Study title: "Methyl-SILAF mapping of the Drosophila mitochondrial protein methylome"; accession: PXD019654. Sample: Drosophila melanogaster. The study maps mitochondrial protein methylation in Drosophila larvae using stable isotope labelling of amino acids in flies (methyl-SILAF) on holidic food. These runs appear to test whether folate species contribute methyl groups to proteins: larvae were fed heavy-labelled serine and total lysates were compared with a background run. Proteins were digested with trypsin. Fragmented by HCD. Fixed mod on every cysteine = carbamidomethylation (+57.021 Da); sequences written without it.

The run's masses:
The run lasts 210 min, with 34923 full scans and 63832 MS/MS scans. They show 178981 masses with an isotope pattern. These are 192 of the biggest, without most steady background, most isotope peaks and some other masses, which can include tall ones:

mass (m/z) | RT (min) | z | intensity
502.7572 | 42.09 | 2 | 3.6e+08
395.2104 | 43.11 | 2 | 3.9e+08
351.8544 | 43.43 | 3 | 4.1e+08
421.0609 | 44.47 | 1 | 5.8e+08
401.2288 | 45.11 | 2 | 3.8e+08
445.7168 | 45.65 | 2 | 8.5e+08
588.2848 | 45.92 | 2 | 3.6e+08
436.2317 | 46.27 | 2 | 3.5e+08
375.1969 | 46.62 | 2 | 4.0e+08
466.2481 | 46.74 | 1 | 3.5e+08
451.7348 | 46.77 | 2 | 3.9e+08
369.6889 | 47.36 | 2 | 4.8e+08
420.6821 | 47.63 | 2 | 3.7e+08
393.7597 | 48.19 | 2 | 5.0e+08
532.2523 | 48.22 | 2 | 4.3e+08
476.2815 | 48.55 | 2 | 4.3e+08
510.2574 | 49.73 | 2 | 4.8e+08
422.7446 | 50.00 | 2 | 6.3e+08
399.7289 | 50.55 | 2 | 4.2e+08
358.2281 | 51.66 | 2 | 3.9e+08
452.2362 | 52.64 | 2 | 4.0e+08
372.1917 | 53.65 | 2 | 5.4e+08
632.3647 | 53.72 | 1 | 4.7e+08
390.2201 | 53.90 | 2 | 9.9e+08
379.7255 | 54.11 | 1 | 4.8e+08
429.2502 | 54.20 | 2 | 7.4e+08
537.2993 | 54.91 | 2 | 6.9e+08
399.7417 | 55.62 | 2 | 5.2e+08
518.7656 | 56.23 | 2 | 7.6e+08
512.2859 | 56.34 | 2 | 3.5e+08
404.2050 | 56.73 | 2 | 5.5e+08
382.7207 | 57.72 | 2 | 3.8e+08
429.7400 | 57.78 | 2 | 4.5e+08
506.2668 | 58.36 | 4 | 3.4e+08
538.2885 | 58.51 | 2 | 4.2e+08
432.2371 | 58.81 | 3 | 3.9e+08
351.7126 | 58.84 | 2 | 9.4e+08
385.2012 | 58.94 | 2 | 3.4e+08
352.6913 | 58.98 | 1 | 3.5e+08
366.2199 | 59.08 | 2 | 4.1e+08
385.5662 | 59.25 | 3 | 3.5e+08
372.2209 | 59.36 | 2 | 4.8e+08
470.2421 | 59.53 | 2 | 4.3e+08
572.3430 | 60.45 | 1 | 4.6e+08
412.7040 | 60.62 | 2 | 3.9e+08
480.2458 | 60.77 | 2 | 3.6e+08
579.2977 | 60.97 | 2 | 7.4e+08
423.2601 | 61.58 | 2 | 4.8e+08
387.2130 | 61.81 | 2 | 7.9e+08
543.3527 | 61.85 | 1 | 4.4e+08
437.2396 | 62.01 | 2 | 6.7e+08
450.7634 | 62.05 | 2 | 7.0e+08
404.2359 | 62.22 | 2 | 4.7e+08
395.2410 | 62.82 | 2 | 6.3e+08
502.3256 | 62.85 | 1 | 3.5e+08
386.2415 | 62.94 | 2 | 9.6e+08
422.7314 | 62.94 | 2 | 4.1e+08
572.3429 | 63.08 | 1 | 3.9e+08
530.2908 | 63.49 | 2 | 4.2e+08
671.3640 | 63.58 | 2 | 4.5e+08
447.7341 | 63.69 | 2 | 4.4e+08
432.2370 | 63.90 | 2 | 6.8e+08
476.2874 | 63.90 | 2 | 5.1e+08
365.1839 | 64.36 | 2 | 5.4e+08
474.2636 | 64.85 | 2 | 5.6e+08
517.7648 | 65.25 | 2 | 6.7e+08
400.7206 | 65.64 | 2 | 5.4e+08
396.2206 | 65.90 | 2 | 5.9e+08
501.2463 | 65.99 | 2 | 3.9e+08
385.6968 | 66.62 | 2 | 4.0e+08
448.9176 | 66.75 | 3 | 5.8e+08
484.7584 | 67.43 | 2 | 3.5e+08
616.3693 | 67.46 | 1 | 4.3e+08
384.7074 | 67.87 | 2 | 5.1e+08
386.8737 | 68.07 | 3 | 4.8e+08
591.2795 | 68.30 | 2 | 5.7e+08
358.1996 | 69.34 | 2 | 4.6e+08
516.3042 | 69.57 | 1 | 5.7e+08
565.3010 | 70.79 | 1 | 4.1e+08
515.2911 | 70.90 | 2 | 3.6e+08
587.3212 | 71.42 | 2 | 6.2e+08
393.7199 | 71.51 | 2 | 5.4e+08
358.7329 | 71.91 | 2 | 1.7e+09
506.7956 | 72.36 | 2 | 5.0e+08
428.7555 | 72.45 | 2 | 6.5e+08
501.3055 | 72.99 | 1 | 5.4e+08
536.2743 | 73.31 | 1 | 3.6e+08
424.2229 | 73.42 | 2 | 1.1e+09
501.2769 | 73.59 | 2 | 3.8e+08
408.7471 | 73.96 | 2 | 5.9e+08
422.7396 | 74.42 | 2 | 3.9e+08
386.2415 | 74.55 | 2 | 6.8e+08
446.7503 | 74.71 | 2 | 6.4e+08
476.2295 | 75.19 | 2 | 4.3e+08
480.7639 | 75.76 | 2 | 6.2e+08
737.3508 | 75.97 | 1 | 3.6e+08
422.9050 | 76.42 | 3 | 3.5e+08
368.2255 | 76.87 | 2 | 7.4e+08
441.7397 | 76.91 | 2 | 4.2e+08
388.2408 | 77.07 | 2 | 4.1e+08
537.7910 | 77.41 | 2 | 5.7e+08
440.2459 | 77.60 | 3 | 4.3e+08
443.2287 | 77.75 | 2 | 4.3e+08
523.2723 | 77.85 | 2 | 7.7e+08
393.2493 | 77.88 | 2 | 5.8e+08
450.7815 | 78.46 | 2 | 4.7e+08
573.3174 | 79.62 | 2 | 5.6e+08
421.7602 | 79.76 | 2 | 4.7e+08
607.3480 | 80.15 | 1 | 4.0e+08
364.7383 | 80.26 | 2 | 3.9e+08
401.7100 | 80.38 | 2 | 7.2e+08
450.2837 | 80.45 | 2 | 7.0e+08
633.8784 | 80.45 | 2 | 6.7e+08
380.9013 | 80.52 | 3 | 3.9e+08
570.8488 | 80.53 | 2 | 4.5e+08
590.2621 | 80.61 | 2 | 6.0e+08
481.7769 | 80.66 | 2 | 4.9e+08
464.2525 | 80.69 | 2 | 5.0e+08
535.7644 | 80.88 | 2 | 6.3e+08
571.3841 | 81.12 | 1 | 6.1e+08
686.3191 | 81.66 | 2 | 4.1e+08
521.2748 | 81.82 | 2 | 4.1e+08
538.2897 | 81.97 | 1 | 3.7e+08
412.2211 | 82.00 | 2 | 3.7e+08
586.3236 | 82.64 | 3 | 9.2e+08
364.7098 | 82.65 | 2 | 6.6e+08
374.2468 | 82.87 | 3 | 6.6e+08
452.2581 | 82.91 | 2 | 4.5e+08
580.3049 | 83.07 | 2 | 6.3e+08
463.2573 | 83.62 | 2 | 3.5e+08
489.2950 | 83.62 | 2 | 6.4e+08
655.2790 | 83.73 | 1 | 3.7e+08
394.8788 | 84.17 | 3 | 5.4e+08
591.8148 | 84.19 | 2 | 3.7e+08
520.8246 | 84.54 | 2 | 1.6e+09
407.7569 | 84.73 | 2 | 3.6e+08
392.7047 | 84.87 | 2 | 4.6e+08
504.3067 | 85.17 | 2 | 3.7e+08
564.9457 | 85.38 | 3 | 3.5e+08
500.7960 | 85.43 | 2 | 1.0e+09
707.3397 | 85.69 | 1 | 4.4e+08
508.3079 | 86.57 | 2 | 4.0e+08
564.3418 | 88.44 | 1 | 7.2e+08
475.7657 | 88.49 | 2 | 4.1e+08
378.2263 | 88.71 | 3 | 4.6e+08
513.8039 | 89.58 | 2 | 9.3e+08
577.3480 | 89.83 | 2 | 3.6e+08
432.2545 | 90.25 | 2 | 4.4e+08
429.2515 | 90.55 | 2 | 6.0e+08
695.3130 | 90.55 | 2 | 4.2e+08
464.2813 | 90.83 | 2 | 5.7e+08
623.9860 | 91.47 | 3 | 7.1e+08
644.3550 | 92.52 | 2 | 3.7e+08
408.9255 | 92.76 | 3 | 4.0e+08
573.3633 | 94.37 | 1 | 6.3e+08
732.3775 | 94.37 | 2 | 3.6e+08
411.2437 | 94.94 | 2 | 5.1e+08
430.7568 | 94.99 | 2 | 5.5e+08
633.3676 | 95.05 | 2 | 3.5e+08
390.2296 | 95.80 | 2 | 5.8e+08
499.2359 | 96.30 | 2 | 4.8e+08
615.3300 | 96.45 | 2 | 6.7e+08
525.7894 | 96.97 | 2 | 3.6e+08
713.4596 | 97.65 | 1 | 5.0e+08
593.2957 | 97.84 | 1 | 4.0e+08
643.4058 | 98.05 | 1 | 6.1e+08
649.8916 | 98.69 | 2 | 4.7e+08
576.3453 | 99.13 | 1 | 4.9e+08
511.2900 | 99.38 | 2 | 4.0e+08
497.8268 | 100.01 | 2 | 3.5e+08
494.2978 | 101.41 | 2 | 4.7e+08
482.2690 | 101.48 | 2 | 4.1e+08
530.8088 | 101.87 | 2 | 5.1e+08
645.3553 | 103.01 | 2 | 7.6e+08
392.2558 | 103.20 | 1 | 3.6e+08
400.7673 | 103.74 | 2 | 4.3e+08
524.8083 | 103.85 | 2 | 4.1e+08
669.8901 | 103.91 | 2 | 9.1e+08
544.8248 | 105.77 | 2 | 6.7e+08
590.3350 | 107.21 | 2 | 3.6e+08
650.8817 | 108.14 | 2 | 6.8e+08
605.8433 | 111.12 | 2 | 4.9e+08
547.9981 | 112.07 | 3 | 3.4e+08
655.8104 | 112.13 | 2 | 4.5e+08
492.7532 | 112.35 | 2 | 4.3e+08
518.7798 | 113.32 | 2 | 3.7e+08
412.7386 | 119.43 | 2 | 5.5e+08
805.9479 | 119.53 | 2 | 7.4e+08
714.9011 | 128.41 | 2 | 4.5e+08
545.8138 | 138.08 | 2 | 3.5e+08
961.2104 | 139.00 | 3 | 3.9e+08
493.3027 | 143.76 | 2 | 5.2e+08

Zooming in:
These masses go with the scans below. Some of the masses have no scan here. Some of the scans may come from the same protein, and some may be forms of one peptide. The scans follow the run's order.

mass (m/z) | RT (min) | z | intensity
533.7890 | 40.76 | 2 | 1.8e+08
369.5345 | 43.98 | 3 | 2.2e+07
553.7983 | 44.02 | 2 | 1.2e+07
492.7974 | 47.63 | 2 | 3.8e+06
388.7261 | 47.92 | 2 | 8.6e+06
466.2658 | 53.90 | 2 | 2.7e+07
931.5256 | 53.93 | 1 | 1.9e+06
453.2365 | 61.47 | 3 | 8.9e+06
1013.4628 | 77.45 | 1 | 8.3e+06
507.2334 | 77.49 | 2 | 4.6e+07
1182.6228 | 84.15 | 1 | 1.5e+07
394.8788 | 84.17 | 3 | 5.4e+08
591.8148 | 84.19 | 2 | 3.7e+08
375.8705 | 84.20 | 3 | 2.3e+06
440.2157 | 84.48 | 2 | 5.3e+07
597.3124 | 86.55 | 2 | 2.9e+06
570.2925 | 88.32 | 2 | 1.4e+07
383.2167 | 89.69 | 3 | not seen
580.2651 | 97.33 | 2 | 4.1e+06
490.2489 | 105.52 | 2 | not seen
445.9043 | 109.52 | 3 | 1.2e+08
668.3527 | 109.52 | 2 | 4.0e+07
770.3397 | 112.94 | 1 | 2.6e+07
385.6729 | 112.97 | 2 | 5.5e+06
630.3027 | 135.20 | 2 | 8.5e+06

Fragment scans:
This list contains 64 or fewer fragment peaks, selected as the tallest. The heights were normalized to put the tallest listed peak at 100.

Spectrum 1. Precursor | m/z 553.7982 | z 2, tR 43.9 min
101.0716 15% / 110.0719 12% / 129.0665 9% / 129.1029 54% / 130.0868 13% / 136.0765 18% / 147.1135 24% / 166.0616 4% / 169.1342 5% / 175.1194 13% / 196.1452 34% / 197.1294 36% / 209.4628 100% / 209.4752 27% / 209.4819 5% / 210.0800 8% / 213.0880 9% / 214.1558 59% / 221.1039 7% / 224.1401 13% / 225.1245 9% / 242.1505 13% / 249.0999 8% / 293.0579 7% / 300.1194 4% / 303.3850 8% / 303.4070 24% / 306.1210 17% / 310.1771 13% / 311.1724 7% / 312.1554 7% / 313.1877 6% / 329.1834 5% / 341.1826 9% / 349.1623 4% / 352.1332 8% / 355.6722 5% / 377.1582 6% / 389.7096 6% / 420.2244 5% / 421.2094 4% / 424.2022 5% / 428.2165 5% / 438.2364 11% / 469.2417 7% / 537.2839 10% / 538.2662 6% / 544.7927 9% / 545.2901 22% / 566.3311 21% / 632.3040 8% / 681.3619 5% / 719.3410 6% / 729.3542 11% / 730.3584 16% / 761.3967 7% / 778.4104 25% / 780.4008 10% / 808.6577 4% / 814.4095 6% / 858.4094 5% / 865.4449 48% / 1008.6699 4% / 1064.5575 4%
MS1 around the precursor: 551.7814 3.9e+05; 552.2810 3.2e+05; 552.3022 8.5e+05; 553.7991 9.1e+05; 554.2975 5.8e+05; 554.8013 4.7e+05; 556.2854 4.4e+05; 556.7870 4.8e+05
Ranked matches: {"QISPDKQYK": 0.99}
Assignments:
y1 +K	147.1135
y2 +Y	310.1771
y3 +Q	438.2364
y4 +K	566.3311
y5 +D	681.3619
y5^2	341.1826
y6 +P	778.4104
y6^2	389.7096
y7 +S	865.4449
b2 +QI	242.1505
b3 +S	329.1834
y1-H2O	129.1029
y1-NH3	130.0868
y3-H2O	420.2244
y3-NH3	421.2094
b2-H2O	224.1401
b2-NH3	225.1245
b3-H2O	311.1724
b3-NH3	312.1554
a1	101.0716
a2	214.1558
precursor-H2O^2	544.7927
PD internal	213.0880
SPD internal	300.1194
SPDK internal	428.2165
PDKQ internal	469.2417
PDKQY internal	632.3040
immonium Y	136.0765

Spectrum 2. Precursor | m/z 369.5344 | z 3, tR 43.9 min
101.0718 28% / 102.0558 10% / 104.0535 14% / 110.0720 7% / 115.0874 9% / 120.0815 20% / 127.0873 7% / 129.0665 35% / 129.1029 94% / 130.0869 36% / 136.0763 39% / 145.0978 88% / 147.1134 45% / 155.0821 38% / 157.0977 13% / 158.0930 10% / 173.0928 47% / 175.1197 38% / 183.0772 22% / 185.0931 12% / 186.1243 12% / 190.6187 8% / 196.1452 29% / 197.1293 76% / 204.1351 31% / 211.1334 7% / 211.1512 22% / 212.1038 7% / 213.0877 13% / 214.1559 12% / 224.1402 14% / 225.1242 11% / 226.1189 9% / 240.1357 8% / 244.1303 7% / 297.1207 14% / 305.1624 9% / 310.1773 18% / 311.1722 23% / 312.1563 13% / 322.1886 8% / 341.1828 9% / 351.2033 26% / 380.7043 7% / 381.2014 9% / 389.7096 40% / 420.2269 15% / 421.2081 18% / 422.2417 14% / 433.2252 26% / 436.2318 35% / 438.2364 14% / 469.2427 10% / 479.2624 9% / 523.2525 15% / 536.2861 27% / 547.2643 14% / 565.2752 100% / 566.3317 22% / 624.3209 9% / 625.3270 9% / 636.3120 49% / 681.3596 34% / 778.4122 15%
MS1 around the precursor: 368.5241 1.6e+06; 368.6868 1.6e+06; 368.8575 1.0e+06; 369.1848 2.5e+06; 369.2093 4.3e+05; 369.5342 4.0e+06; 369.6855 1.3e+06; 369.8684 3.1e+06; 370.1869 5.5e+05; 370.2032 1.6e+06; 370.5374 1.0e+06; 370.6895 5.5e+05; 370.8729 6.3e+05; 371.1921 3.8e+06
Same neutral mass as scan 1, at another charge and at about the same time. The peaks in common include scan 1's y1, y2, y3, y4, y5, y5^2, y6 and y6^2.
Ranked matches: {"QISPDKQYK": 0.99}
Assignments:
y1 +K	147.1134
y2 +Y	310.1773
y3 +Q	438.2364
y4 +K	566.3317
y5 +D	681.3596
y5^2	341.1828
y6 +P	778.4122
y6^2	389.7096
y7^2 +S	433.2252
y1-H2O	129.1029
y1-NH3	130.0869
y3-H2O	420.2269
y3-NH3	421.2081
y6-H2O^2	380.7043
b2-H2O	224.1402
b2-NH3	225.1242
b3-H2O	311.1722
b3-NH3	312.1563
b5-H2O	523.2525
a1	101.0718
a2	214.1559
PDKQ internal	469.2427
immonium Y	136.0763

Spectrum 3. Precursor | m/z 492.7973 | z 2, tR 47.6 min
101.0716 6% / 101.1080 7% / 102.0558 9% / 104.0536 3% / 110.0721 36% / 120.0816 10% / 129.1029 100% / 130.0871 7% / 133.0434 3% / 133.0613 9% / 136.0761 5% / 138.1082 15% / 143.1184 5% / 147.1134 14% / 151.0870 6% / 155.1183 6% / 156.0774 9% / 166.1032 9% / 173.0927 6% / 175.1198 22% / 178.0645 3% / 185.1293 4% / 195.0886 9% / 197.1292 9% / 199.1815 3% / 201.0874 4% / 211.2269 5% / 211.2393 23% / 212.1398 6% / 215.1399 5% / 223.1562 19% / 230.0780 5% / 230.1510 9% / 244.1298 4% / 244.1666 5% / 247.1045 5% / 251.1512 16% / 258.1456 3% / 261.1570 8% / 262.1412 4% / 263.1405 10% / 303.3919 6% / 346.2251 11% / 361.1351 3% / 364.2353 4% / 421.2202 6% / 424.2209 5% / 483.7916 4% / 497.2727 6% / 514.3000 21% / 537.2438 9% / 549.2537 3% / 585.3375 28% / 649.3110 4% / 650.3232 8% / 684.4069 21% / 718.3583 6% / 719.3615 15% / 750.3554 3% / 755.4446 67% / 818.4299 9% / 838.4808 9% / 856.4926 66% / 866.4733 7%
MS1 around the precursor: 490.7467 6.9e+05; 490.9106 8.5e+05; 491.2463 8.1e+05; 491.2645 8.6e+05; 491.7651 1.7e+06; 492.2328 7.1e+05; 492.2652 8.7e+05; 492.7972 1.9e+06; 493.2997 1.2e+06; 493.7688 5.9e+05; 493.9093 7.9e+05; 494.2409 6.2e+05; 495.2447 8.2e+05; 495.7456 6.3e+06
Ranked matches: {"KTAVAPIER": 0.99}
Assignments:
y1 +R	175.1198
y4 +PIE	514.3000
y5 +A	585.3375
y6 +V	684.4069
y7 +A	755.4446
y8 +T	856.4926
b2 +KT	230.1510
y4-NH3	497.2727
y8-H2O	838.4808
b2-H2O	212.1398
a1	101.1080
precursor-H2O^2	483.7916
immonium E	102.0558

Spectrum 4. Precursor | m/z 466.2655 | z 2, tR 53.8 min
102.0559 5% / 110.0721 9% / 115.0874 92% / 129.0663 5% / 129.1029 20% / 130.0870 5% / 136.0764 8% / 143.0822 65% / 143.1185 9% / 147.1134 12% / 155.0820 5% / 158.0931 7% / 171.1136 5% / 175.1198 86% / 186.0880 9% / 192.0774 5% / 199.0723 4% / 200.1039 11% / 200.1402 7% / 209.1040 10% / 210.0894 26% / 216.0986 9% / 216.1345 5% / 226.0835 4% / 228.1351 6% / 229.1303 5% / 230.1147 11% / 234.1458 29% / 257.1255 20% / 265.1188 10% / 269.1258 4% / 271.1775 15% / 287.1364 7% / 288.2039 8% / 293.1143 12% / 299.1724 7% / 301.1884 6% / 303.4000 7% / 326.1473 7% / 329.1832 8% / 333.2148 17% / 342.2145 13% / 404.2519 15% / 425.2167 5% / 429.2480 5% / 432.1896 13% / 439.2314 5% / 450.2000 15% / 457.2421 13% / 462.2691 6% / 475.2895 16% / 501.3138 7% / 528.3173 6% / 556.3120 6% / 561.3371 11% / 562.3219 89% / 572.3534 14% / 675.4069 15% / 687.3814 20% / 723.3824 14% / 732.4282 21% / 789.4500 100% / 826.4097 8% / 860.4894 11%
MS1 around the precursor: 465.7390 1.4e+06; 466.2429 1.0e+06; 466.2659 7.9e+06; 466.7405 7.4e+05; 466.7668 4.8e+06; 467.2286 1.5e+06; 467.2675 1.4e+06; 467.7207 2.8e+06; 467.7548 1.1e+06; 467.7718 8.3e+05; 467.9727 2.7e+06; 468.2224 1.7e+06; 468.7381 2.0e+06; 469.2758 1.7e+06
Ranked matches: {"AAGGISAAVSK": 0.99}
Assignments:
y1 +K	147.1134
y2 +S	234.1458
y3 +V	333.2148
y4 +A	404.2519
y5 +A	475.2895
y6 +S	562.3219
y7 +I	675.4069
y8 +G	732.4282
y9 +G	789.4500
y10 +A	860.4894
b2 +AA	143.0822
b3 +G	200.1039
b4 +G	257.1255
b6 +IS	457.2421
y1-H2O	129.1029
y1-NH3	130.0870
y2-H2O	216.1345
b6-H2O	439.2314
a2	115.0874
a4	229.1303
a6	429.2480
AG internal	129.0663
GI-CO internal	143.1185
GI internal	171.1136
AGG internal	186.0880
GGI internal	228.1351
SAA internal	230.1147
AGGI internal	299.1724
GISA internal	329.1832

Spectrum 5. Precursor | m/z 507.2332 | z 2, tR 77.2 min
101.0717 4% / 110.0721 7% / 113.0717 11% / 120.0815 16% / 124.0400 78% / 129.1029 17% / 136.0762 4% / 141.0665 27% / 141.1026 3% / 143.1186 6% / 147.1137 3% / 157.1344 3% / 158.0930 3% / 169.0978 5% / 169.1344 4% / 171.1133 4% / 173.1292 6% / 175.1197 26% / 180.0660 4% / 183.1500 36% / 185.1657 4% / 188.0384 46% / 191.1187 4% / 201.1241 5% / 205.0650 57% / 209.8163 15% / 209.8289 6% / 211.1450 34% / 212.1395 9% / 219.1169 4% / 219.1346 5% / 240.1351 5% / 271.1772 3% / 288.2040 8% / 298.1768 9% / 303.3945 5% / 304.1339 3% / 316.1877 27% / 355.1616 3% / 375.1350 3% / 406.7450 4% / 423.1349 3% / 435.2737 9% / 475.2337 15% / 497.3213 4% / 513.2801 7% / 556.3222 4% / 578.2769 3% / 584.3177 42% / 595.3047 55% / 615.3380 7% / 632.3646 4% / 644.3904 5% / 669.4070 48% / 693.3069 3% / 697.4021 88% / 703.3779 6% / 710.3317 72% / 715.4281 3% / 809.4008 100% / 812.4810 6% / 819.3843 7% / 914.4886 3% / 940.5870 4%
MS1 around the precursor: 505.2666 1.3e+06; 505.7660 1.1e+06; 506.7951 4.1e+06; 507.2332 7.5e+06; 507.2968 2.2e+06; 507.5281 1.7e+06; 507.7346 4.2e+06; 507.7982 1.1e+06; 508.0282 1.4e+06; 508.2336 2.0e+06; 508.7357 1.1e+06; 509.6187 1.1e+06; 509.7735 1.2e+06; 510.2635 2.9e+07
Ranked matches: {"GM[+15.9949]VDCFIR": 0.99}
Assignments:
y1 +R	175.1197
y2 +I	288.2040
y3 +F	435.2737
y4 +C	595.3047
y5 +D	710.3317
y6 +V	809.4008
b2 +GM[+15.9949]	205.0650
b3 +V	304.1339
y1-NH3	158.0930
y2-NH3	271.1772
y4-NH3	578.2769
y5-NH3	693.3069
b2-CH4SO	141.0665
b3-CH4SO	240.1351
b4-CH4SO	355.1616
precursor-CH4SO^2	475.2337
VDC internal	375.1350
DCF internal	423.1349
immonium F	120.0815

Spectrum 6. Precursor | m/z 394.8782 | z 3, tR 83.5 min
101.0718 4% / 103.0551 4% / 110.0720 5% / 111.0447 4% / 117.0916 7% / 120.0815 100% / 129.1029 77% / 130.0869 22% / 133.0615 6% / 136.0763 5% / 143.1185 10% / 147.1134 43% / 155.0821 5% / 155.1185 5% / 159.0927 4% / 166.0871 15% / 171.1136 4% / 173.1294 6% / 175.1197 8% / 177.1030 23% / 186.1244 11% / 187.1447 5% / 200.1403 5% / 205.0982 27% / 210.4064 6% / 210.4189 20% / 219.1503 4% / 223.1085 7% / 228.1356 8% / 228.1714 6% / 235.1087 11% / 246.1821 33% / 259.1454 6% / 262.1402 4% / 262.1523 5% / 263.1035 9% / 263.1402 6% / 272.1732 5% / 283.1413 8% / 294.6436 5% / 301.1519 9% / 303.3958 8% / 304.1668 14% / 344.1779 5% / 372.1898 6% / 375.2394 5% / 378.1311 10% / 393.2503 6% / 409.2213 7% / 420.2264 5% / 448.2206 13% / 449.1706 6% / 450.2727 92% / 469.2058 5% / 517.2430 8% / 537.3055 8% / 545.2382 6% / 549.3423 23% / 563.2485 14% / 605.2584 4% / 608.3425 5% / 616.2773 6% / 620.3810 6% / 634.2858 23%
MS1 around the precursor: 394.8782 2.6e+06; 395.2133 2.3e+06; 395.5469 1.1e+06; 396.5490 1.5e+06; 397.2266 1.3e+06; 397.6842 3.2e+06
Ranked matches: {"GKDFDAVGFVK": 0.99}
Assignments:
y1 +K	147.1134
y2 +V	246.1821
y3 +F	393.2503
y4 +G	450.2727
y5 +V	549.3423
y6 +A	620.3810
b2 +GK	186.1244
b3 +D	301.1519
b4 +F	448.2206
b5 +D	563.2485
b6 +A	634.2858
y1-H2O	129.1029
y1-NH3	130.0869
y2-H2O	228.1714
y3-H2O	375.2394
b3-H2O	283.1413
b5-H2O	545.2382
b6-H2O	616.2773
a4	420.2264
AV-CO internal	143.1185
AV internal	171.1136
GF-CO internal	177.1030
GF internal	205.0982
AVG internal	228.1356
DF-CO internal	235.1087
DF internal	263.1035
VGF internal	304.1668
DFD internal	378.1311
DFDA internal	449.1706
immonium F	120.0815

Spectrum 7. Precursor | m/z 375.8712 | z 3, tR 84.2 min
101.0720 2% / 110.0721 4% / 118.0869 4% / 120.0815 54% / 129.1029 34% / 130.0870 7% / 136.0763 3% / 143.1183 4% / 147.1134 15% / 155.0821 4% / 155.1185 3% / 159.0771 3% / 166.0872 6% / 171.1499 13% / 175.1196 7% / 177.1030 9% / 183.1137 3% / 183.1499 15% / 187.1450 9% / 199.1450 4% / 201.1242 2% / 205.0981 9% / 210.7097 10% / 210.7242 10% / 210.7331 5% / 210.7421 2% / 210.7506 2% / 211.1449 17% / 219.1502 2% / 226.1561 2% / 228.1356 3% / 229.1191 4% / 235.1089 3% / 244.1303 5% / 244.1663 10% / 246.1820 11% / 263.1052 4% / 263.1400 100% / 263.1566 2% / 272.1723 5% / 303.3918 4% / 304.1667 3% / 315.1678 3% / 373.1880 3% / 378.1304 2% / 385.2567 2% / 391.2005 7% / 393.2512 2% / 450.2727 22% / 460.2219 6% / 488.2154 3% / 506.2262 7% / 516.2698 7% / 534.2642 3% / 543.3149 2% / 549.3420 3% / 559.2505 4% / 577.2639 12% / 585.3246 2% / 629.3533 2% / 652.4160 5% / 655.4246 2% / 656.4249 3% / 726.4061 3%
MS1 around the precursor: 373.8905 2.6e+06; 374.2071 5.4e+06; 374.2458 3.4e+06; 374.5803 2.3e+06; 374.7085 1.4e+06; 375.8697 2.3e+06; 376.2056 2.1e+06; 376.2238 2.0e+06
Relative to scan 6, this peptide measures about 57.02 Da lighter. Shared peaks include scan 6's y1, y2, y3, y4 and y5. Shifted by that mass: that scan's b3 to 244.1303 (b2 here), b4 to 391.2005 (b3 here), b5 to 506.2262 (b4 here), b6 to 577.2639 (b5 here).
Ranked matches: {"KDFDAVGFVK": 0.99}
Assignments:
y1 +K	147.1134
y2 +V	246.1820
y3 +F	393.2512
y4 +G	450.2727
y5 +V	549.3420
b2 +KD	244.1303
b3 +F	391.2005
b4 +D	506.2262
b5 +A	577.2639
y1-H2O	129.1029
y1-NH3	130.0870
b3-H2O	373.1880
b4-H2O	488.2154
b5-H2O	559.2505
AVG internal	228.1356
VGF internal	304.1667
DFD internal	378.1304
immonium F	120.0815

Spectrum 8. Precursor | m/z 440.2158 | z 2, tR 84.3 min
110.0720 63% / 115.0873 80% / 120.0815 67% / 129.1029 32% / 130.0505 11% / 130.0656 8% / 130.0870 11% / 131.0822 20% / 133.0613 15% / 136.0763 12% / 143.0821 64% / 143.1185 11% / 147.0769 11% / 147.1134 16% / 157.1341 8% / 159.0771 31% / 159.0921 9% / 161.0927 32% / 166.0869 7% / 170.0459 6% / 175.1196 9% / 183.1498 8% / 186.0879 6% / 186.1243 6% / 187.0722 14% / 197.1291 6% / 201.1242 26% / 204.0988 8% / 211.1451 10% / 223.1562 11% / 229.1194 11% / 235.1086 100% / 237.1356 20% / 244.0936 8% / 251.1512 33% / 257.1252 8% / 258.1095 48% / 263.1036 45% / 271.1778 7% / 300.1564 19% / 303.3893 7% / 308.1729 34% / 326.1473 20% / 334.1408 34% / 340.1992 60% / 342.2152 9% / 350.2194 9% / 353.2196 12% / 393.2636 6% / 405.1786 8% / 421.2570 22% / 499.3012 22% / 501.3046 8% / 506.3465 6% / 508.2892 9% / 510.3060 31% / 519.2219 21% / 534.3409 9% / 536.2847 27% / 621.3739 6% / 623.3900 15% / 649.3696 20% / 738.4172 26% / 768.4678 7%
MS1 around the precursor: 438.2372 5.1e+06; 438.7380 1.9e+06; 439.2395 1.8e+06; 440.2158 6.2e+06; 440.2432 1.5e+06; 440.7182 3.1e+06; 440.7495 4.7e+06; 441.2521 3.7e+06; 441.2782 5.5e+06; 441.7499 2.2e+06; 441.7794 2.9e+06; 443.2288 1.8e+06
Ranked matches: {"DFAAGGISAA": 0.70}
Assignments:
y2 +AA	161.0927
b2 +DF	263.1036
b3 +A	334.1408
b4 +A	405.1786
b6 +GG	519.2219
y2-H2O	143.0821
a2	235.1086
AGG internal	186.0879
AAGG internal	257.1252
immonium F	120.0815

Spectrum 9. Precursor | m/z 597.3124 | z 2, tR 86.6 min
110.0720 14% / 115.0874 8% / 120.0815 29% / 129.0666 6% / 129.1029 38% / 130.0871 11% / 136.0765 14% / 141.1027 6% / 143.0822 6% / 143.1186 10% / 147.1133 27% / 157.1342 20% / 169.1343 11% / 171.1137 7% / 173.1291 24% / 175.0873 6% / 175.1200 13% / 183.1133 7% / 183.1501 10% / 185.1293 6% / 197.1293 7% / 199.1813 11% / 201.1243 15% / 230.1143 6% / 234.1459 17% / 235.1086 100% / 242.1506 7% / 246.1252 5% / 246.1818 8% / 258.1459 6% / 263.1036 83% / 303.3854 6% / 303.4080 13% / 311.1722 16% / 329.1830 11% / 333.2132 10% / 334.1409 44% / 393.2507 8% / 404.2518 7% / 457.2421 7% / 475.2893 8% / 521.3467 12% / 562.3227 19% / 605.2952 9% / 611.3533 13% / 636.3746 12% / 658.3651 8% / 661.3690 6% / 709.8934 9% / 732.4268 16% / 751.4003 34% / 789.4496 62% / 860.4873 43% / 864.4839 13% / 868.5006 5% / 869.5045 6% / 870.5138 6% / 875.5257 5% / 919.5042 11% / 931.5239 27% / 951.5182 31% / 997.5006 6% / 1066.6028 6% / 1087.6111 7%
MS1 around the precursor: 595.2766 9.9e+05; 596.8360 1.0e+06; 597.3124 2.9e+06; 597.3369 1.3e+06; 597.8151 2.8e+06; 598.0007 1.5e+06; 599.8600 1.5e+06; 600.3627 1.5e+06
Compared with scan 4, the neutral mass is about 262.09 Da heavier. The peaks in common include scan 4's y2, y3, y4, y5, y6, y8, y9 and y10.
Ranked matches: {"DFAAGGISAAVSK": 0.99}
Assignments:
y1 +K	147.1133
y2 +S	234.1459
y3 +V	333.2132
y4 +A	404.2518
y5 +A	475.2893
y6 +S	562.3227
y8 +GI	732.4268
y9 +G	789.4496
y10 +A	860.4873
y11 +A	931.5239
b2 +DF	263.1036
b3 +A	334.1409
y1-H2O	129.1029
y1-NH3	130.0871
a2	235.1086
AA-CO internal	115.0874
AG internal	129.0666
AA internal	143.0822
GI-CO internal	143.1186
GI internal	171.1137
IS-CO internal	173.1291
IS-H2O internal	183.1133
IS internal	201.1243
SAA internal	230.1143
AAV internal	242.1506
GIS internal	258.1459
GISA internal	329.1830
immonium F	120.0815

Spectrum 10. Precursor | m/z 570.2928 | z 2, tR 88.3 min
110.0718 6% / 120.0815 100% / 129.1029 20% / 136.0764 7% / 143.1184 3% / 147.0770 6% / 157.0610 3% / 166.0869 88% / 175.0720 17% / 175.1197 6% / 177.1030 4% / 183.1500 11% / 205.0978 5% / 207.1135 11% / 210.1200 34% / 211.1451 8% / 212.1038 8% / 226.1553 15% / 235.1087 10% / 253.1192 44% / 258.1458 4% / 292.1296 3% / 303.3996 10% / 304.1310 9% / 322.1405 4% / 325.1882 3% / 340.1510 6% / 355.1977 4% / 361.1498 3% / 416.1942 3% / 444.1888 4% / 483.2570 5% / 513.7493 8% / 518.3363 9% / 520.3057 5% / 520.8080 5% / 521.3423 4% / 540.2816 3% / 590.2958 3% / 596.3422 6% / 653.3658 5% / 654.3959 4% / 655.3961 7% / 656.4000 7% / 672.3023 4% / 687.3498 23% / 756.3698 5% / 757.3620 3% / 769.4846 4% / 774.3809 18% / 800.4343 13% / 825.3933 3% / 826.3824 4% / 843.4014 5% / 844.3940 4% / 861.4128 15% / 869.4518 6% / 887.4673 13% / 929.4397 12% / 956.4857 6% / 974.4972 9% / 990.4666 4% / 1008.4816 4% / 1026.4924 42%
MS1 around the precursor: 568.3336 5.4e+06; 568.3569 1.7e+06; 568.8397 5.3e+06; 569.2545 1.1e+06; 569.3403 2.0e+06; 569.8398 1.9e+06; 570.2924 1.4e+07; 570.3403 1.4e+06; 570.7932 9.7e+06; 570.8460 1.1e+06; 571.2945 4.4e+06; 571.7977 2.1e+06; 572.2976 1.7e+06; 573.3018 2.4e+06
Ranked matches: {"IPKEQGFSSF": 0.99}
Assignments:
y1 +F	166.0869
y2 +S	253.1192
y3 +S	340.1510
y6 +QGF	672.3023
y8 +KE	929.4397
y9 +P	1026.4924
y9^2	513.7493
b2 +IP	211.1451
b5 +KEQ	596.3422
b6 +G	653.3658
b7 +F	800.4343
b8 +S	887.4673
b9 +S	974.4972
y2-H2O	235.1087
y3-H2O	322.1405
y9-H2O	1008.4816
b8-H2O	869.4518
b9-H2O	956.4857
a2	183.1500
SS-CO internal	147.0770
SS-H2O internal	157.0610
SS internal	175.0720
GF-CO internal	177.1030
GF internal	205.0978
PK internal	226.1553
KE internal	258.1458
GFS internal	292.1296
PKE internal	355.1977
PKEQ internal	483.2570
PKEQG internal	540.2816
PKEQGF internal	687.3498
immonium F	120.0815

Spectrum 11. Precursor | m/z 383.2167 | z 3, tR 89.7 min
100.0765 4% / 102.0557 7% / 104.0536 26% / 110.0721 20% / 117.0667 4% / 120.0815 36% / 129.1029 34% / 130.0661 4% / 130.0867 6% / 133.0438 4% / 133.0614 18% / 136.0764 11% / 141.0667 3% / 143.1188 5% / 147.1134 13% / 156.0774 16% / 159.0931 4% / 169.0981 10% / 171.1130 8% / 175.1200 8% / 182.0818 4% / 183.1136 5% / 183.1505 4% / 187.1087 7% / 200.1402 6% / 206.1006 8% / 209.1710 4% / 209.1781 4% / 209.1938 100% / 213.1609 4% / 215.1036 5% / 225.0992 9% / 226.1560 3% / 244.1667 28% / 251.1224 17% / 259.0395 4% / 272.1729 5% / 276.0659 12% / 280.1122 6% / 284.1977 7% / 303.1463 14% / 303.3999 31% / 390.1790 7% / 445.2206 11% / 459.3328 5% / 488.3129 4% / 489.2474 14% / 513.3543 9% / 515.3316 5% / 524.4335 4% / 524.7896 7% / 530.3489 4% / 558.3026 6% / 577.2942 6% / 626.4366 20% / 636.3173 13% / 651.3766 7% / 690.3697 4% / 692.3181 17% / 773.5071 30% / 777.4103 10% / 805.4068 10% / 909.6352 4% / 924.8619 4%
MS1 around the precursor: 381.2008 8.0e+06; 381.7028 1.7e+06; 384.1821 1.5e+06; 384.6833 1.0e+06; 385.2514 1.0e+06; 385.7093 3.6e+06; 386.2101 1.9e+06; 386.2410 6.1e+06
Ranked matches: {"VDCFIRIPK": 0.99}
Assignments:
y1 +K	147.1134
y2 +P	244.1667
y4 +RI	513.3543
y5 +I	626.4366
y6 +F	773.5071
y8^2 +DC	524.7896
b2 +VD	215.1036
y1-H2O	129.1029
y1-NH3	130.0867
y2-H2O	226.1560
a2	187.1087
FIRI internal	530.3489
CFIR internal	577.2942
immonium F	120.0815
immonium C(cam)	133.0438

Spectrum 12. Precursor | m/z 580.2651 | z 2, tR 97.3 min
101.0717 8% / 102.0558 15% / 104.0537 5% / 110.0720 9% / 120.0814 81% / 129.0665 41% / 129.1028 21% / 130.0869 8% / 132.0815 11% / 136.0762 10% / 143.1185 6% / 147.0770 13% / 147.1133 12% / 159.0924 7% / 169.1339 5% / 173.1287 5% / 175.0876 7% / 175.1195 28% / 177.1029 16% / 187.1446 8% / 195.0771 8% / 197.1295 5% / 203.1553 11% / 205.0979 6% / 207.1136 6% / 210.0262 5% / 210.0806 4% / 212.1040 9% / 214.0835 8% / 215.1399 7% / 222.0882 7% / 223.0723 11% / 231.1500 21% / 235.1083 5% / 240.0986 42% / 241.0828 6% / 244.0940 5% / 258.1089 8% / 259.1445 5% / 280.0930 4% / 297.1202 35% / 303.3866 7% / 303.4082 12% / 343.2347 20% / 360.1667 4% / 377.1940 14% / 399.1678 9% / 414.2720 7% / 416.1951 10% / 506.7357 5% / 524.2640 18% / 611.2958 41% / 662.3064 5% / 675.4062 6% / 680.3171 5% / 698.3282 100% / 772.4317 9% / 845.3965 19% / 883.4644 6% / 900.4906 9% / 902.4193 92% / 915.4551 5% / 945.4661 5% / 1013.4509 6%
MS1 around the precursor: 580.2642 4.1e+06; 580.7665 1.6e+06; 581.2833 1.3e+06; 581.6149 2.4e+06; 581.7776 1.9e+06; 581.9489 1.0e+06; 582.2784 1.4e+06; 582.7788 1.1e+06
Ranked matches: {"EQGFSSFW[+15.9949]R": 0.90}
Assignments:
y1 +R	175.1195
y2 +W[+15.9949]	377.1940
y3 +F	524.2640
y4 +S	611.2958
y5 +S	698.3282
y6 +F	845.3965
y7 +G	902.4193
b2 +EQ	258.1089
y2-NH3	360.1667
y5-H2O	680.3171
y8-NH3	1013.4509
y8-H2O^2	506.7357
b2-H2O	240.0986
b2-NH3	241.0828
b3-H2O	297.1202
a1	102.0558
GF-CO internal	177.1029
GF internal	205.0979
FS-CO internal	207.1136
FS internal	235.1083
immonium Q	101.0717
immonium F	120.0814
immonium W	159.0924

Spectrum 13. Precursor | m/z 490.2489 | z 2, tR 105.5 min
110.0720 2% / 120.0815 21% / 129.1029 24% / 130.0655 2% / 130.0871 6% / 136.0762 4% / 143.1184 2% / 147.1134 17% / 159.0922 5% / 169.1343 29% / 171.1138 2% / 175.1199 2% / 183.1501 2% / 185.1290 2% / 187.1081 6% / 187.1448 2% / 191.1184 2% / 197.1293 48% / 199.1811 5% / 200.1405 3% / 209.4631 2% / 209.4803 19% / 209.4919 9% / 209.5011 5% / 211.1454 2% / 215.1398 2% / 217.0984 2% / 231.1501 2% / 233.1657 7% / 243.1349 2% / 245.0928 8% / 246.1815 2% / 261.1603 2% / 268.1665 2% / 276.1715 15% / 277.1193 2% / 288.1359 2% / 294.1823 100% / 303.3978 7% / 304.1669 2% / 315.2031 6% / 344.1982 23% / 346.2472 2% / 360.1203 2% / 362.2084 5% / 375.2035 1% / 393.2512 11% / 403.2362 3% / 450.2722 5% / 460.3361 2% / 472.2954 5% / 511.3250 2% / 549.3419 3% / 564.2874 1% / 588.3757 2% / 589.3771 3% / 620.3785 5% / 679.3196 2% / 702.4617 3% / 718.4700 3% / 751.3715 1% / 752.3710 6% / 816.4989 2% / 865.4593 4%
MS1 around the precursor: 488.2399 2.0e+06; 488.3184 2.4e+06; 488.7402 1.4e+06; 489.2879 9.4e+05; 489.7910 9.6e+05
Against scan 7, the neutral mass is about 146.11 Da lighter. Recurring here: scan 7's y1, y2, y3, y4 and y5. Shifted by that mass: scan 7's b3 to 245.0928 (b2 here), b4 to 360.1203 (b3 here).
Ranked matches: {"D[-18.0106]FDAVGFVK": 0.85}
Assignments:
y1 +K	147.1134
y2 +V	246.1815
y3 +F	393.2512
y4 +G	450.2722
y5 +V	549.3419
y6 +A	620.3785
b2 +D[-18.0106]F	245.0928
b3 +D	360.1203
y1-H2O	129.1029
y1-NH3	130.0871
a2	217.0984
immonium F	120.0815

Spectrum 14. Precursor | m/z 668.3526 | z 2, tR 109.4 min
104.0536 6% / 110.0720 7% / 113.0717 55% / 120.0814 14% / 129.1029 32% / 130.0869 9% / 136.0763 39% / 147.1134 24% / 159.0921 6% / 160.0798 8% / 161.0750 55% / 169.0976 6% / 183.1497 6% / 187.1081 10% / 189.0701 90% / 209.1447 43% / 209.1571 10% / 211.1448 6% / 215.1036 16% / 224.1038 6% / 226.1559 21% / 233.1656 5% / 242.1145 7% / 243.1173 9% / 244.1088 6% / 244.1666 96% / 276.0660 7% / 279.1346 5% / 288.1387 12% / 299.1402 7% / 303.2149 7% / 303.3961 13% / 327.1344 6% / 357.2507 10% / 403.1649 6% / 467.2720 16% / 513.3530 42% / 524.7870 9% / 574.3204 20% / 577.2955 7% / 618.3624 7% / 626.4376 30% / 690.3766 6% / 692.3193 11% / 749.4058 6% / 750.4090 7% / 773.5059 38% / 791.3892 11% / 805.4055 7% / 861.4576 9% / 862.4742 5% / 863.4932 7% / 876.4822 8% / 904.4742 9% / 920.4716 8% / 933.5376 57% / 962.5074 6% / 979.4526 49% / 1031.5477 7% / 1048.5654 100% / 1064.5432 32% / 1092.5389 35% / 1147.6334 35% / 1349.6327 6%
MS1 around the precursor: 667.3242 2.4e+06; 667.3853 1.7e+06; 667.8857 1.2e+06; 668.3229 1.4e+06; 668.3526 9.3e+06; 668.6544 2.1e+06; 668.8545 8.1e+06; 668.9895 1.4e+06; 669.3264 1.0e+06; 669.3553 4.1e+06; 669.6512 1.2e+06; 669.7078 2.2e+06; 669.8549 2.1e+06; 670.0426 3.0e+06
Compared with scan 11, the neutral mass is about 188.06 Da heavier. Recurring here: that scan's y1, y2, y4, y5, y6 and y8^2. Moved by the same mass: that scan's b2 to 403.1649 (b4 here).
Ranked matches: {"GMVDCFIRIPK": 0.99}
Assignments:
y1 +K	147.1134
y2 +P	244.1666
y3 +I	357.2507
y4 +R	513.3530
y5 +I	626.4376
y6 +F	773.5059
y7 +C	933.5376
y7^2	467.2720
y8 +D	1048.5654
y8^2	524.7870
y9 +V	1147.6334
y9^2	574.3204
b2 +GM	189.0701
b3 +V	288.1387
b4 +D	403.1649
b8	979.4526
b9 +I	1092.5389
y1-H2O	129.1029
y1-NH3	130.0869
y2-H2O	226.1559
y8-NH3	1031.5477
a2	161.0750
a9	1064.5432
IP-CO internal	183.1497
VD-CO internal	187.1081
IP internal	211.1448
VD internal	215.1036
DC internal	276.0660
CFIR internal	577.2955
immonium M	104.0536
immonium F	120.0814

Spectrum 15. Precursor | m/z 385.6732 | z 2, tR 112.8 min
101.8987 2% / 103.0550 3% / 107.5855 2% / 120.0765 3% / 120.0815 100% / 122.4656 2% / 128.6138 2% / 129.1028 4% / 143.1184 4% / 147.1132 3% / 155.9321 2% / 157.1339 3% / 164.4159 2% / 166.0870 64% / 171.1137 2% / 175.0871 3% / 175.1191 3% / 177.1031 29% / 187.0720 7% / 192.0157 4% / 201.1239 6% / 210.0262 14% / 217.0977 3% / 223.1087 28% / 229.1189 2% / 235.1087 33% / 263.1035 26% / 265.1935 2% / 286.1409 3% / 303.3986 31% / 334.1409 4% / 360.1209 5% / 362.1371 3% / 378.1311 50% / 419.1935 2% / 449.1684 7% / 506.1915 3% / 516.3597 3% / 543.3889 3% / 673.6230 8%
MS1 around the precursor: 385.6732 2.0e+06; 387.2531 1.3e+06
Ranked matches: {"DFDAVGF": 0.95}
Assignments:
y1 +F	166.0870
y2 +G	223.1087
b2 +DF	263.1035
b3 +D	378.1311
b4 +A	449.1684
b3-H2O	360.1209
a2	235.1087
AV-CO internal	143.1184
AV internal	171.1137
DA internal	187.0720
DAV internal	286.1409
FDA internal	334.1409
immonium F	120.0815

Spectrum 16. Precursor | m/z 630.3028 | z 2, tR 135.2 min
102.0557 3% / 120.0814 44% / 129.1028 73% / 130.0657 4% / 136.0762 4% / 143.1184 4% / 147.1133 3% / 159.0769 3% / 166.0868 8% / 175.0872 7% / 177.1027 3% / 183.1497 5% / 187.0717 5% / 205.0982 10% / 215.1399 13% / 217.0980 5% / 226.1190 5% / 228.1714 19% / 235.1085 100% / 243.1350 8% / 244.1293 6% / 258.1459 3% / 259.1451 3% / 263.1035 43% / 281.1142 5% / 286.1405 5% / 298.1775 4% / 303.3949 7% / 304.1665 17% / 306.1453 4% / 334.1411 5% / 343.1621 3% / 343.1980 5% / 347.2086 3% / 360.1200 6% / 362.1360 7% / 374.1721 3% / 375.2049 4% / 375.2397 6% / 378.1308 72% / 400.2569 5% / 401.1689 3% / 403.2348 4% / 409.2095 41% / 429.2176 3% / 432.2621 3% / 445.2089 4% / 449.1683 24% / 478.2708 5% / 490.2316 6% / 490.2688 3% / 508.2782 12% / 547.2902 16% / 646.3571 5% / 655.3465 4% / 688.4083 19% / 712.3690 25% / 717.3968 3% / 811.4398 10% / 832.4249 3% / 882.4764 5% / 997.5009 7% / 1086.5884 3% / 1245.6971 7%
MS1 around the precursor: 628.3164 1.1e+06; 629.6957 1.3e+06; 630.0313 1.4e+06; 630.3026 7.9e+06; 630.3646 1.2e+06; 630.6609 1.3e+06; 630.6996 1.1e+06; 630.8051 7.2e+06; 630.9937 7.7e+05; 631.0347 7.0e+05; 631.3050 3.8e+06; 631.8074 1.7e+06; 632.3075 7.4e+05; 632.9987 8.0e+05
Relative to scan 15, this peptide measures about 489.26 Da heavier. Shared peaks include scan 15's b2, b3, b4 and y1. Shifted by that mass: that scan's y2 to 712.3690 (y6 here).
Ranked matches: {"DFDAVGFVKDF": 0.99}
Assignments:
y1 +F	166.0868
y2 +D	281.1142
y3 +K	409.2095
y4 +V	508.2782
y5 +F	655.3465
y6 +G	712.3690
y7 +V	811.4398
y8 +A	882.4764
y9 +D	997.5009
b2 +DF	263.1035
b3 +D	378.1308
b4 +A	449.1683
y4-H2O	490.2688
b3-H2O	360.1200
a2	235.1085
DA-CO internal	159.0769
GF-CO internal	177.1027
DA internal	187.0717
GF internal	205.0982
VK internal	228.1714
KD internal	244.1293
DAV internal	286.1405
VGF internal	304.1665
FDA internal	334.1411
DAVG internal	343.1621
VKD internal	343.1980
AVGF internal	375.2049
FVK internal	375.2397
VGFV internal	403.2348
GFVK internal	432.2621
immonium F	120.0814

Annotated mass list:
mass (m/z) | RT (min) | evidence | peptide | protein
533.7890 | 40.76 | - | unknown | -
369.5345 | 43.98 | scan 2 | QISPDKQYK | sesB
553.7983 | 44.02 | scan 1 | QISPDKQYK | sesB
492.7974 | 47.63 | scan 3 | KTAVAPIER | sesB
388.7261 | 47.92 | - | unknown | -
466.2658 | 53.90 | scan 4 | AAGGISAAVSK | sesB
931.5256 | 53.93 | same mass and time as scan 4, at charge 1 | AAGGISAAVSK | sesB
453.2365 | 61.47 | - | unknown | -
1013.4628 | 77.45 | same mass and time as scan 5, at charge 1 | GM[+15.9949]VDCFIR | sesB
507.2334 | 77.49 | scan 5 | GM[+15.9949]VDCFIR | sesB
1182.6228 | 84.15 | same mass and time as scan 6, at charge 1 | GKDFDAVGFVK | sesB
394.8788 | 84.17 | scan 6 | GKDFDAVGFVK | sesB
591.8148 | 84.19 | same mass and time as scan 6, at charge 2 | GKDFDAVGFVK | sesB
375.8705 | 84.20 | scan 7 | KDFDAVGFVK | sesB
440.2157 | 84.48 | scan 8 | DFAAGGISAA (uncertain) | sesB, if the peptide is right
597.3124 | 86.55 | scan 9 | DFAAGGISAAVSK | sesB
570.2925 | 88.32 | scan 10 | IPKEQGFSSF | sesB
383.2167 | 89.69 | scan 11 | VDCFIRIPK | sesB
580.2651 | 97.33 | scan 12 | EQGFSSFW[+15.9949]R | sesB
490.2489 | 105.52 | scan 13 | D[-18.0106]FDAVGFVK | sesB
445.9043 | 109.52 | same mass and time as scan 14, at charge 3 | GMVDCFIRIPK | sesB
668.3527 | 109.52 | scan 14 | GMVDCFIRIPK | sesB
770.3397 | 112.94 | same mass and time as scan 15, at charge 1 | DFDAVGF | sesB
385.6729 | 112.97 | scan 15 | DFDAVGF | sesB
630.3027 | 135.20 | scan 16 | DFDAVGFVKDF | sesB

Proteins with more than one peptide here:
- Scans 1, 2, 3, 4, 5, 6, 7, 9, 10, 11, 12, 13, 14, 15 and 16: 14 peptides of ADP,ATP carrier protein (sesB, Q26365). These scans cover residues 15-46 and 59-87 of its 312 residues. Scan 8 may belong here too.